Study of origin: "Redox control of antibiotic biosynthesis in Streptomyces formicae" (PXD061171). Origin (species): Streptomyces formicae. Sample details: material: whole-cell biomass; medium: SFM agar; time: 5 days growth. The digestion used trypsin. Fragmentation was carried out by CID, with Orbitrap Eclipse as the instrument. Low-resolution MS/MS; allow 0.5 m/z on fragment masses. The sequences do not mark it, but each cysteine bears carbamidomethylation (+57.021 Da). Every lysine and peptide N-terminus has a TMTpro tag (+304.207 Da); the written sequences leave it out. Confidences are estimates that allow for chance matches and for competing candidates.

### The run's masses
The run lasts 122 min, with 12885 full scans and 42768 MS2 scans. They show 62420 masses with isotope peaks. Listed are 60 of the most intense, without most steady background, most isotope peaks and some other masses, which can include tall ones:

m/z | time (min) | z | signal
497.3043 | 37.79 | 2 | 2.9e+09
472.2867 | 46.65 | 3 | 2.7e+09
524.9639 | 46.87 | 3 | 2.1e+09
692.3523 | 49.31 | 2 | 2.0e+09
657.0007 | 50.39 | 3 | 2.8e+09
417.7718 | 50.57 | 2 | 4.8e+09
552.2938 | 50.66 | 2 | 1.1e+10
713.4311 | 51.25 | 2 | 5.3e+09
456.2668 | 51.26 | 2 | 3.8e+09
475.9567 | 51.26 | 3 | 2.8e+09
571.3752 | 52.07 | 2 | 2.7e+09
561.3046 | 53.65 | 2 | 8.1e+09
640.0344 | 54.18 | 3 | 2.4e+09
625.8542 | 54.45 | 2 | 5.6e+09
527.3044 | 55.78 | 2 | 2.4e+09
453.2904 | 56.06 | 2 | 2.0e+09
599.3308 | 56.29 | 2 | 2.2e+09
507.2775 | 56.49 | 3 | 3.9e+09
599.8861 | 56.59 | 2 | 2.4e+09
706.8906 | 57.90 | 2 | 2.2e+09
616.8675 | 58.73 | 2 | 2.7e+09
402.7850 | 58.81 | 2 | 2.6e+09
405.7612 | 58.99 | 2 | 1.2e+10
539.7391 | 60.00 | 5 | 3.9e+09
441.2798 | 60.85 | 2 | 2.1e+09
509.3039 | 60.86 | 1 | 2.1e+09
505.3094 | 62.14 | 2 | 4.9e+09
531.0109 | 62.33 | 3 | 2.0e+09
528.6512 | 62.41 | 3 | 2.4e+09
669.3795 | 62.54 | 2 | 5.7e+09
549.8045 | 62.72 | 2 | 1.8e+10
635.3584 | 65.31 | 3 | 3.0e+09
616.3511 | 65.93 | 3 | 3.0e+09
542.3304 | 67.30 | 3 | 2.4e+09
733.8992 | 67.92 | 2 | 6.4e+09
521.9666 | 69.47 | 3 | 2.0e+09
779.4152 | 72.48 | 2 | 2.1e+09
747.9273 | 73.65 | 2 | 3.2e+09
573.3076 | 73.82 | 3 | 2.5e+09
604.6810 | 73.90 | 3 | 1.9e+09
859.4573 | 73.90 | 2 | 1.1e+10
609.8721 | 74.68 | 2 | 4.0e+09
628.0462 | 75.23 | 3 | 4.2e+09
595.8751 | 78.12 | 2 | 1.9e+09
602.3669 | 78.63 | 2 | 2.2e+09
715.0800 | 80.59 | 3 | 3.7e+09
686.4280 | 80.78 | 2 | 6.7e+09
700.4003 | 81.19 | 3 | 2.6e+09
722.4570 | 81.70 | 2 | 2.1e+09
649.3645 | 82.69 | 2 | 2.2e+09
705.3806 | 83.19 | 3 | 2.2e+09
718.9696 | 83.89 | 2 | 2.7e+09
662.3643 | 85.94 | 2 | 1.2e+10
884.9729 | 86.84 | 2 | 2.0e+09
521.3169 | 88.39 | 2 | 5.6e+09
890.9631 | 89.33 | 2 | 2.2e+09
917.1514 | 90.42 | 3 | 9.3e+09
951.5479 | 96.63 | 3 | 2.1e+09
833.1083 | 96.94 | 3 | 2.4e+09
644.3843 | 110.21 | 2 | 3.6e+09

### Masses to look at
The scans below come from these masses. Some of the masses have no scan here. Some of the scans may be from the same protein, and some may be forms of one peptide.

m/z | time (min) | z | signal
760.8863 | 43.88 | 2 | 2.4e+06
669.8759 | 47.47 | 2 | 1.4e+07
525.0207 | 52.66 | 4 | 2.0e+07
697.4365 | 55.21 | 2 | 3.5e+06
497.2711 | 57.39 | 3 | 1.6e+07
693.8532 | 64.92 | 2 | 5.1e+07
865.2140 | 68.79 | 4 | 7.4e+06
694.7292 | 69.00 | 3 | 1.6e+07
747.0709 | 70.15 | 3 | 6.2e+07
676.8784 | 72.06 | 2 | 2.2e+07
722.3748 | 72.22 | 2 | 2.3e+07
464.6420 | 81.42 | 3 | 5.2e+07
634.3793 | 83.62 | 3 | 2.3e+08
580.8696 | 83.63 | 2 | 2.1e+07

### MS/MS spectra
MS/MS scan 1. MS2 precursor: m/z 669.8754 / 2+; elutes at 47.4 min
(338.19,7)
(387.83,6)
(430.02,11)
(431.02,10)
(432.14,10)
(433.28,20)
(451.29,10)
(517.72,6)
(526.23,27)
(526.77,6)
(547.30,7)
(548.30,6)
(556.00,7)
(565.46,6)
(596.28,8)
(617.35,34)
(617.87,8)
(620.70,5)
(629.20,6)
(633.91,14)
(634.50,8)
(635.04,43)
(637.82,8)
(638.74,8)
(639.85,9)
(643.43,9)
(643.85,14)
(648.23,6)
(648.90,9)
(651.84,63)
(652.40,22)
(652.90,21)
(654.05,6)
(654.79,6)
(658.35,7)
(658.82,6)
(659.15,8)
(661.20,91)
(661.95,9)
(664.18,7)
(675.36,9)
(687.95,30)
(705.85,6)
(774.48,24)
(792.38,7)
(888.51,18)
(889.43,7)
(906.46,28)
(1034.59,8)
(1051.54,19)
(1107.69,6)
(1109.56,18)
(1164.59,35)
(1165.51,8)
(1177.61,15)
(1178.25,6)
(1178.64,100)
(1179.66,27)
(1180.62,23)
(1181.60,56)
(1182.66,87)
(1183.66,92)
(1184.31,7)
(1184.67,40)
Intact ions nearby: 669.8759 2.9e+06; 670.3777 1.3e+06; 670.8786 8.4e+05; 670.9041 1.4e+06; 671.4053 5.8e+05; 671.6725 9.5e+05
Shortlist:
* QNQVNYIR (almost certain)
From: UPF0182 protein KY5_5326 (KY5_5326, A0A291QFT9)
Peak assignments: 451.29 [y3], 792.38 [y6], 906.46 [y7], 433.28 [b1], 547.30 [b2], 675.36 [b3], 774.48 [b4], 888.51 [b5], 1051.54 [b6], 1164.59 [b7], 658.35 [b3-17], 1034.59 [b6-17], 661.20 [precursor-18^2+], 1165.51 [b7 isotope]

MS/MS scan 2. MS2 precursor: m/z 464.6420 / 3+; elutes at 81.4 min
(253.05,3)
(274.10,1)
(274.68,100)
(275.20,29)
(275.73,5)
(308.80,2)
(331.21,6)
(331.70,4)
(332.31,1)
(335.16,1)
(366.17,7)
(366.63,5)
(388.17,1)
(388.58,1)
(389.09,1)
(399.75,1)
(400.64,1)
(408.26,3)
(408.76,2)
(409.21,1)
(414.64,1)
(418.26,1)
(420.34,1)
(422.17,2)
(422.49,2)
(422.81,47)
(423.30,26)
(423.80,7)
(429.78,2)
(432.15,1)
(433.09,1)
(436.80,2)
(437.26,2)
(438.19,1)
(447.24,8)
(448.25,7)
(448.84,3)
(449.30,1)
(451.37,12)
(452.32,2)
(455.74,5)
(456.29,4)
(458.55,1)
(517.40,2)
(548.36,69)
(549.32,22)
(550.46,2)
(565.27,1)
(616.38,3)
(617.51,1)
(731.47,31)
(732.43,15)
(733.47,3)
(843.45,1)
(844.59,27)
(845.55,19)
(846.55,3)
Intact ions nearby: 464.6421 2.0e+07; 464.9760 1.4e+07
Shortlist:
* LVVIDPK (more likely than not)
* LVVDIPK (less likely)
From: ATP-binding protein (J4032_02360, A0ABY3WD74), if the peptide is right
Peak assignments for the first candidate: 451.37 [y1], 548.36 [y2], 274.68 [y2^2+], 517.40 [b2], 616.38 [b3], 844.59 [b5], 422.81 [b5^2+], 452.32 [y1 isotope], 549.32 [y2 isotope], 617.51 [b3 isotope], 845.55 [b5 isotope]

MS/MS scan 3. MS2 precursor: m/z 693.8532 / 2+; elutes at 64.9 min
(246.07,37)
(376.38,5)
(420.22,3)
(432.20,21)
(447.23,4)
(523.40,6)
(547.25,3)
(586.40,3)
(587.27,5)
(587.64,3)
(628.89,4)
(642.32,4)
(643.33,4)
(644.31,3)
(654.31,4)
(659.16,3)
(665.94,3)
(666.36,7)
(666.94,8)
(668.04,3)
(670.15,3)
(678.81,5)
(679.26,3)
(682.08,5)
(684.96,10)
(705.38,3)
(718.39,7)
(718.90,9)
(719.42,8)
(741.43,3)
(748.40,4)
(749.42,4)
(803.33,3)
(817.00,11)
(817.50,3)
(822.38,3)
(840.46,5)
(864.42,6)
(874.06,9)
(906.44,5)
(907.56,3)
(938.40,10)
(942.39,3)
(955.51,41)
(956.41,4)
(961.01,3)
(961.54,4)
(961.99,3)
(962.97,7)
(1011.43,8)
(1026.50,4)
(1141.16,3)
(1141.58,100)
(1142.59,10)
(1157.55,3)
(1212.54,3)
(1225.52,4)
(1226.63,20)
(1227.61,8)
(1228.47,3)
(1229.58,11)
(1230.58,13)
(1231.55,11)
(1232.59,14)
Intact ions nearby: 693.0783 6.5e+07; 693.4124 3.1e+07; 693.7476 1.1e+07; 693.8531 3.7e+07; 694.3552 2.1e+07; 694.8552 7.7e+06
Shortlist:
* AFMSVDADAR (almost certain)
From: UPF0182 protein KY5_5326 (KY5_5326, A0A291QFT9)
Peak assignments: 246.07 [y2], 432.20 [y4], 547.25 [y5], 864.42 [y8], 1011.43 [y9], 376.38 [b1], 523.40 [b2], 654.31 [b3], 741.43 [b4], 840.46 [b5], 955.51 [b6], 1026.50 [b7], 1141.58 [b8], 1212.54 [b9], 822.38 [b5-18], 684.96 [precursor-18^2+], 956.41 [b6 isotope], 1142.59 [b8 isotope]

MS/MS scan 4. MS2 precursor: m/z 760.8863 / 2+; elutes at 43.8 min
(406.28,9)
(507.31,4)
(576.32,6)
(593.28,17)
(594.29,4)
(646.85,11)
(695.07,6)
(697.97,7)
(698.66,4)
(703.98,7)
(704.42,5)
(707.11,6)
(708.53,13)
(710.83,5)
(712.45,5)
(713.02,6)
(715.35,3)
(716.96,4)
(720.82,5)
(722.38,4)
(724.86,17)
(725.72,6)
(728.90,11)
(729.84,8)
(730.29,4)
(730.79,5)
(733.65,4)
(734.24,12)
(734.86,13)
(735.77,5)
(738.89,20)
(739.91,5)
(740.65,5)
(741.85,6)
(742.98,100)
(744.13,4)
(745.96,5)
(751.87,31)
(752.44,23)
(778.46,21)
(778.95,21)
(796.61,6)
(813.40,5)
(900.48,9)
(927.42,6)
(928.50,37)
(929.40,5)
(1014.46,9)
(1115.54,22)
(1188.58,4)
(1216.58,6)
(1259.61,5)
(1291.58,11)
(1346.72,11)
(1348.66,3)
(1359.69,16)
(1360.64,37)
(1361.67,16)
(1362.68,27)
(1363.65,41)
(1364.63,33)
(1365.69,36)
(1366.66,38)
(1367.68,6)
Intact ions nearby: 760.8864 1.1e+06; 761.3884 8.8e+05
Shortlist:
* TTSNGYPYASR (almost certain)
From: UPF0182 protein KY5_5326 (KY5_5326, A0A291QFT9)
Peak assignments: 593.28 [y5], 813.40 [y7], 927.42 [y8], 1014.46 [y9], 1115.54 [y10], 406.28 [b1], 507.31 [b2], 708.53 [b4], 928.50 [b6], 1188.58 [b8], 1259.61 [b9], 1346.72 [b10], 900.48 [a6], 751.87 [precursor-18^2+], 929.40 [b6 isotope]

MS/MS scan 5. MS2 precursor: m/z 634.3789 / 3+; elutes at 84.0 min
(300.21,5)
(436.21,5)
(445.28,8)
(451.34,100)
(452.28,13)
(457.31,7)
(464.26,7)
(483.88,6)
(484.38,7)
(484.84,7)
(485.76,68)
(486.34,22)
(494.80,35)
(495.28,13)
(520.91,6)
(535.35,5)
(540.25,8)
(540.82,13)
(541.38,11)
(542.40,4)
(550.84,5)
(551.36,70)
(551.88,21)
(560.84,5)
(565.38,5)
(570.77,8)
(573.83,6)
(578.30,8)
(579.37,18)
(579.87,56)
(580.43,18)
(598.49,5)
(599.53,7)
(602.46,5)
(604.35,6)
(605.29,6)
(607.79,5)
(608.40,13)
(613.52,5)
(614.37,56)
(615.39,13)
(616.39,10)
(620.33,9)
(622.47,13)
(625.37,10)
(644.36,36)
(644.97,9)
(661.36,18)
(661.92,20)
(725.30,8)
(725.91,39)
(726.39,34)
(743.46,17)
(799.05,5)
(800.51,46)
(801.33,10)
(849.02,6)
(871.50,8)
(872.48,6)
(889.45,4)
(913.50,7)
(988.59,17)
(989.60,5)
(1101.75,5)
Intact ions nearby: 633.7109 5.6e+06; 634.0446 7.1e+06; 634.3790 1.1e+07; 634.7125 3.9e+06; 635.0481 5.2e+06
Shortlist:
* LTTPATVLGEYK (almost certain)
From: Uncharacterized protein (KY5_2738, A0A291Q8A8)
Peak assignments: 451.34 [y1], 614.37 [y2], 743.46 [y3], 800.51 [y4], 913.50 [y5], 457.31 [y5^2+], 620.33 [b3], 889.45 [b6], 445.28 [b6^2+], 988.59 [b7], 494.80 [b7^2+], 1101.75 [b8], 551.36 [b8^2+], 579.87 [b9^2+], 644.36 [b10^2+], 725.91 [b11^2+], 602.46 [b3-18], 871.50 [b6-18], 485.76 [b7-18^2+], 452.28 [y1 isotope], 615.39 [y2 isotope], 801.33 [y4 isotope], 872.48 [b6-18 isotope], 989.60 [b7 isotope]

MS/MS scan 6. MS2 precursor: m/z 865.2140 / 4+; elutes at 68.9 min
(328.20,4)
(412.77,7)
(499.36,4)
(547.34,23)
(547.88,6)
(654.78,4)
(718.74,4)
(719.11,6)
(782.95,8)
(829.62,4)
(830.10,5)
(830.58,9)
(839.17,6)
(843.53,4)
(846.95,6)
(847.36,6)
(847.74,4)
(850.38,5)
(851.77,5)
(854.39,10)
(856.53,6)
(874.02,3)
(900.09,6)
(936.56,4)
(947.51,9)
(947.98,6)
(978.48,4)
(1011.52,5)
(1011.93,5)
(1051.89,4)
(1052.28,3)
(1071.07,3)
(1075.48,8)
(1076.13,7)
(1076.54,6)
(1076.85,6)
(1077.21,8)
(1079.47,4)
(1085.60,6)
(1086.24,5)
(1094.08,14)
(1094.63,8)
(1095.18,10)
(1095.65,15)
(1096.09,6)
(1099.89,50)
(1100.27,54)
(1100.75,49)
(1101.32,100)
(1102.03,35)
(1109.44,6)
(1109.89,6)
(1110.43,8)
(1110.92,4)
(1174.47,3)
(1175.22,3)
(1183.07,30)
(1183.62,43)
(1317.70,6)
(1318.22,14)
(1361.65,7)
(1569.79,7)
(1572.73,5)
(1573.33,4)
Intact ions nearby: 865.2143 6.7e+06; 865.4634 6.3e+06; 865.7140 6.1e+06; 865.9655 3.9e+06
Shortlist:
* KSPGDSQQQFSLTTTFTPNERPNLR (almost certain)
From: UPF0182 protein KY5_5326 (KY5_5326, A0A291QFT9)
Peak assignments: 499.36 [y4], 328.20 [y5^2+], 830.58 [y14^2+], 874.02 [y15^2+], 1011.52 [y17^2+], 1075.48 [y18^2+], 1183.07 [y20^2+], 1317.70 [y23^2+], 412.77 [b2^2+], 547.34 [b5^2+], 719.11 [b8^2+], 856.53 [b10^2+], 900.09 [b11^2+], 1095.65 [b24^3+], 947.51 [y16^2+ or b12-18^2+]

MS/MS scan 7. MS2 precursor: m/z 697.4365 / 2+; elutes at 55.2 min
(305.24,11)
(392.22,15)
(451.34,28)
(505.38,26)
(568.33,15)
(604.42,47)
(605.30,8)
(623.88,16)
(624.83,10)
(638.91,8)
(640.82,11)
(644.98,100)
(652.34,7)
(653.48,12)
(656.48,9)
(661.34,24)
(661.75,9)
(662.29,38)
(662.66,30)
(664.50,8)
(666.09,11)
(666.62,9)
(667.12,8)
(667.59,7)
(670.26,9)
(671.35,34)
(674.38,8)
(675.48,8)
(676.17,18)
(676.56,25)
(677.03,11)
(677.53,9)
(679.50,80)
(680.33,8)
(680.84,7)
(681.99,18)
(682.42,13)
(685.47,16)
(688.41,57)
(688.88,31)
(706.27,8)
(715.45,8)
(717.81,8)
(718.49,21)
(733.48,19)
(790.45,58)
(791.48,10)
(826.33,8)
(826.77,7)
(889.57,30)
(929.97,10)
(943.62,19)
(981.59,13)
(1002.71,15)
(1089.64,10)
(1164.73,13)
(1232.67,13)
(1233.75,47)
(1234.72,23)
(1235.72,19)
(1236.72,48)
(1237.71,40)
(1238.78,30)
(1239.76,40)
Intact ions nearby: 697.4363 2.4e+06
Shortlist:
* SIVGGPQK (almost certain)
From: UPF0182 protein KY5_5326 (KY5_5326, A0A291QFT9)
Peak assignments: 451.34 [y1], 676.56 [y3], 733.48 [y4], 790.45 [y5], 889.57 [y6], 1002.71 [y7], 392.22 [b1], 505.38 [b2], 604.42 [b3], 661.34 [b4], 718.49 [b5], 943.62 [b7], 715.45 [y4-18], 688.41 [precursor-18^2+], 605.30 [b3 isotope], 791.48 [y5 isotope]

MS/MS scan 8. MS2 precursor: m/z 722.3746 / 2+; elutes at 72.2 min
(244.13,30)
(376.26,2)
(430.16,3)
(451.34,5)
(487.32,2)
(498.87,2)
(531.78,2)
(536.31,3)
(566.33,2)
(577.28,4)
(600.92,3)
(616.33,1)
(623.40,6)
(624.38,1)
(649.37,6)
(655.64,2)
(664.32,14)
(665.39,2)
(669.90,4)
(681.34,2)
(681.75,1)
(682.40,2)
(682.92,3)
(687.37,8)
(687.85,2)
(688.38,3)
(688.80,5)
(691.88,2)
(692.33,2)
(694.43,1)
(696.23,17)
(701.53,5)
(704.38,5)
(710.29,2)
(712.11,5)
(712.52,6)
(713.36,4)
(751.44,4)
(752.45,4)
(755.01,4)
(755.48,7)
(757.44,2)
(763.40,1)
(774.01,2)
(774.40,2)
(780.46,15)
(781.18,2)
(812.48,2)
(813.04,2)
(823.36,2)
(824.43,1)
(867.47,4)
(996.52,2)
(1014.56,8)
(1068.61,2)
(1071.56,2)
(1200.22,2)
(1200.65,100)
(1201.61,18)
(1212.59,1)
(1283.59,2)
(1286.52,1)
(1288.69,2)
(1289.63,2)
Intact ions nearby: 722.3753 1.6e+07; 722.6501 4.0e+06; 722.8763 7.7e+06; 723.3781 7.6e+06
Shortlist:
* AAYAVSFGEPQ (almost certain)
From: UPF0182 protein KY5_5326 (KY5_5326, A0A291QFT9)
Peak assignments: 244.13 [y2], 430.16 [y4], 577.28 [y5], 664.32 [y6], 1068.61 [y10], 780.46 [b5], 867.47 [b6], 1014.56 [b7], 1071.56 [b8], 1200.65 [b9], 996.52 [b7-18], 752.45 [a5], 665.39 [y6 isotope], 1201.61 [b9 isotope]

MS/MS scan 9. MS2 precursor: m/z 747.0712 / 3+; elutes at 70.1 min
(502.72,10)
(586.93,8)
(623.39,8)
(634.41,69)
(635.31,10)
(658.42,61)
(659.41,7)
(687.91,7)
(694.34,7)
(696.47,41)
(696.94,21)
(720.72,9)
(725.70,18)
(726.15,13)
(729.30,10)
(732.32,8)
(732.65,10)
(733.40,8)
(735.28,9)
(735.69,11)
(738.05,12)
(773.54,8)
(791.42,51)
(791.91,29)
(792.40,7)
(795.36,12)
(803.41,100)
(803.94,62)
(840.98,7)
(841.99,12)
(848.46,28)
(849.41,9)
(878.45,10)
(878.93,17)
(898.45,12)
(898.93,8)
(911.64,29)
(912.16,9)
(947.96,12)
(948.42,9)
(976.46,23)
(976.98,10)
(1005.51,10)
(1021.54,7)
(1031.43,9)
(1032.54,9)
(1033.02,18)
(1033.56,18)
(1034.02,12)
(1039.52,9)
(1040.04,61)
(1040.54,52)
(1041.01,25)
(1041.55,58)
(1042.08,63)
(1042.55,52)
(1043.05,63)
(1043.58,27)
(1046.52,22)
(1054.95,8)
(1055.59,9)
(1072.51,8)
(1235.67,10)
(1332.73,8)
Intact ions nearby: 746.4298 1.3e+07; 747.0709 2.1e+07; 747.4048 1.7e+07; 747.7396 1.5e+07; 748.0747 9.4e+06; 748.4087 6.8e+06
Shortlist:
* TLDVDRYNGQDTIVGLR (almost certain)
From: UPF0182 protein KY5_5326 (KY5_5326, A0A291QFT9)
Peak assignments: 658.42 [y6], 773.54 [y7], 1072.51 [y10], 1235.67 [y11], 696.47 [y12^2+], 803.41 [y14^2+], 634.41 [b3], 733.40 [b4], 848.46 [b5], 502.72 [b6^2+], 791.42 [b11^2+], 841.99 [b12^2+], 898.45 [b13^2+], 947.96 [b14^2+], 976.46 [b15^2+], 1033.02 [b16^2+], 635.31 [b3 isotope], 659.41 [y6 isotope], 849.41 [b5 isotope]

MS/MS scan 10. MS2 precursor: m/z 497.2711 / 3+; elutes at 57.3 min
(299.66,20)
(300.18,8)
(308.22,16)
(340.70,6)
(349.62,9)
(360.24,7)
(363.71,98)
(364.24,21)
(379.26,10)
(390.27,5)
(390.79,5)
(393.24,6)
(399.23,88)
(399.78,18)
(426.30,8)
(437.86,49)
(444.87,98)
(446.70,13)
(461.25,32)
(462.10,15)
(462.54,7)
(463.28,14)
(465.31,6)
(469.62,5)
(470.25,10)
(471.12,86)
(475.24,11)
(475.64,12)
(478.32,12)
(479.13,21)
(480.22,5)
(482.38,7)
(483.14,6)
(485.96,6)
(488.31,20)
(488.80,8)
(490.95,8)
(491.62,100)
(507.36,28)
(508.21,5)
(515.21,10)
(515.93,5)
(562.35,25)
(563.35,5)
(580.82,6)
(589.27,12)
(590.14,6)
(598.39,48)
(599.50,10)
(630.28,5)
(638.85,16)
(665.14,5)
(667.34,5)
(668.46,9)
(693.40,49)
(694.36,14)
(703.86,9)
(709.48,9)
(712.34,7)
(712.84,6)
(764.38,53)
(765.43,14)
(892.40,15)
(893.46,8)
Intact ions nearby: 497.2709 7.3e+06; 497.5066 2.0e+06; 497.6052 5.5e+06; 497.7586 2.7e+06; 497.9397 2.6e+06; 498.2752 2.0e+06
Shortlist:
* GVHQAWFNAR (almost certain)
From: Putative cytochrome P450 hydroxylase (KY5_0292c, A0A291Q0P5)
Peak assignments: 360.24 [y3], 507.36 [y4], 693.40 [y5], 764.38 [y6], 892.40 [y7], 446.70 [y7^2+], 515.21 [y8^2+], 461.25 [b2], 598.39 [b3], 299.66 [b3^2+], 363.71 [b4^2+], 399.23 [b5^2+], 390.27 [b5-18^2+], 491.62 [precursor-18^3+], 508.21 [y4 isotope], 599.50 [b3 isotope], 694.36 [y5 isotope], 765.43 [y6 isotope], 893.46 [y7 isotope]

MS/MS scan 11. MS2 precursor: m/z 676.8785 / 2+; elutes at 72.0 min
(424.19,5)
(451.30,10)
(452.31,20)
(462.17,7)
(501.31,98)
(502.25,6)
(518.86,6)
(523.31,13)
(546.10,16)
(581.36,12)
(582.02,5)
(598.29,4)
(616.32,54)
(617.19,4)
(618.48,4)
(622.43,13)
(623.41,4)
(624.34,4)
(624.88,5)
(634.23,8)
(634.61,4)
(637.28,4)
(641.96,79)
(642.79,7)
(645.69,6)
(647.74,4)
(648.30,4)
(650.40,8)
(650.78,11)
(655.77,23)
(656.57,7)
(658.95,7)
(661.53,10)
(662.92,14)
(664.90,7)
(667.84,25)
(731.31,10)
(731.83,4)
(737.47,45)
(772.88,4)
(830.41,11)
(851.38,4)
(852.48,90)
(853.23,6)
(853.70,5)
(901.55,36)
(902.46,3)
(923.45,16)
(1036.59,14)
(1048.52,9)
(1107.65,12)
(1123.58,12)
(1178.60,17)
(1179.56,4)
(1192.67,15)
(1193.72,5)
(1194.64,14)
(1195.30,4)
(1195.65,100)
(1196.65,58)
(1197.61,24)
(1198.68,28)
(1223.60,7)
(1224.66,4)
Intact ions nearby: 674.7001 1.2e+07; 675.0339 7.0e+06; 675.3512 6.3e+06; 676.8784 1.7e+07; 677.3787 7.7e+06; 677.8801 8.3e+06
Shortlist:
* FAVDDALAAR (almost certain)
From: Putative glutamate binding protein (KY5_6690, A0A291QJH0)
Peak assignments: 501.31 [y5], 616.32 [y6], 731.31 [y7], 830.41 [y8], 901.55 [y9], 451.30 [y9^2+], 452.31 [b1], 523.31 [b2], 622.43 [b3], 737.47 [b4], 852.48 [b5], 923.45 [b6], 1036.59 [b7], 1107.65 [b8], 1178.60 [b9], 598.29 [y6-18], 667.84 [precursor-18^2+], 502.25 [y5 isotope], 617.19 [y6 isotope], 623.41 [b3 isotope], 902.46 [y9 isotope], 1179.56 [b9 isotope]

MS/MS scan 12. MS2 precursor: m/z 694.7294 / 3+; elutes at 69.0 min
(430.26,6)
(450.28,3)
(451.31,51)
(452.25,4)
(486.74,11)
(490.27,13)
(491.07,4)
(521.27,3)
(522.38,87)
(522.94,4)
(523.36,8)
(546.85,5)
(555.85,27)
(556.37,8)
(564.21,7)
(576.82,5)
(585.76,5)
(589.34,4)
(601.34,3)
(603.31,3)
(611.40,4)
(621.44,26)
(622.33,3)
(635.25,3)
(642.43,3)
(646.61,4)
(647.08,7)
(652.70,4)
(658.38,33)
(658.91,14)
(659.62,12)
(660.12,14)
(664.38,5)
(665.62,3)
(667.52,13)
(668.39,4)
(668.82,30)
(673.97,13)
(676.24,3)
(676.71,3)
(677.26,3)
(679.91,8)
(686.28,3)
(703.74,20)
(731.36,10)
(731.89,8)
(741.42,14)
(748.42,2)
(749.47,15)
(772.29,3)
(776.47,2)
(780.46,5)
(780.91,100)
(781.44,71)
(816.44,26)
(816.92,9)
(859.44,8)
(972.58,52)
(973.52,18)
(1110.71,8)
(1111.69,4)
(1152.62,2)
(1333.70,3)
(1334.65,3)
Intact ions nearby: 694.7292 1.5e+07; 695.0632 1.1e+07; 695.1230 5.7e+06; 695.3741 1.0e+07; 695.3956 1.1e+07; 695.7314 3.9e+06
Shortlist:
* GPAAEELPTYQVAK (almost certain)
From: Putative glutamate binding protein (KY5_6690, A0A291QJH0)
Peak assignments: 451.31 [y1], 522.38 [y2], 621.44 [y3], 749.47 [y4], 1110.71 [y7], 555.85 [y7^2+], 741.42 [y10^2+], 601.34 [b4], 859.44 [b6], 972.58 [b7], 486.74 [b7^2+], 1333.70 [b10], 667.52 [b10^2+], 731.36 [b11^2+], 780.91 [b12^2+], 816.44 [b13^2+], 546.85 [y7-18^2+], 1152.62 [b9-18], 576.82 [b9-18^2+], 658.38 [b10-18^2+], 452.25 [y1 isotope], 622.33 [y3 isotope], 973.52 [b7 isotope], 1111.69 [y7 isotope], 1334.65 [b10 isotope]

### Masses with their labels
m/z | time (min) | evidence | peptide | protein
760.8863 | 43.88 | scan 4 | TTSNGYPYASR | UPF0182 protein KY5_5326 (A0A291QFT9)
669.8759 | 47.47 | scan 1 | QNQVNYIR | UPF0182 protein KY5_5326 (A0A291QFT9)
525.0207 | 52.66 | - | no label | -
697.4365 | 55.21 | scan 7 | SIVGGPQK | UPF0182 protein KY5_5326 (A0A291QFT9)
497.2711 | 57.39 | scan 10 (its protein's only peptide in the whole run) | GVHQAWFNAR | Putative cytochrome P450 hydroxylase (A0A291Q0P5) (rests on one peptide)
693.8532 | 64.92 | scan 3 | AFMSVDADAR | UPF0182 protein KY5_5326 (A0A291QFT9)
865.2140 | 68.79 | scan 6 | KSPGDSQQQFSLTTTFTPNERPNLR | UPF0182 protein KY5_5326 (A0A291QFT9)
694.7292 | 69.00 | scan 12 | GPAAEELPTYQVAK | Putative glutamate binding protein (A0A291QJH0)
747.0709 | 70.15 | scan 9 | TLDVDRYNGQDTIVGLR | UPF0182 protein KY5_5326 (A0A291QFT9)
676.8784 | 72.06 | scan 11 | FAVDDALAAR | Putative glutamate binding protein (A0A291QJH0)
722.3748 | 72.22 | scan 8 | AAYAVSFGEPQ | UPF0182 protein KY5_5326 (A0A291QFT9)
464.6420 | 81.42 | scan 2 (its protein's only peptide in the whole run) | LVVIDPK (uncertain) | ATP-binding protein (A0ABY3WD74), if the peptide is right (rests on one peptide)
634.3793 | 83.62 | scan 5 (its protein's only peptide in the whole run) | LTTPATVLGEYK | Uncharacterized protein (A0A291Q8A8) (rests on one peptide)
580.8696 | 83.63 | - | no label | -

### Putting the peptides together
- Scans 1, 3, 4, 6, 7, 8 and 9: 7 peptides of UPF0182 protein KY5_5326 (KY5_5326, A0A291QFT9). These scans cover residues 409-425, 496-503, 534-544, 597-607, 631-638 and 743-777 of its 984 residues.
- Scans 11 and 12: 2 peptides of Putative glutamate binding protein (KY5_6690, A0A291QJH0). These scans cover residues 39-52 and 268-277 of its 310 residues.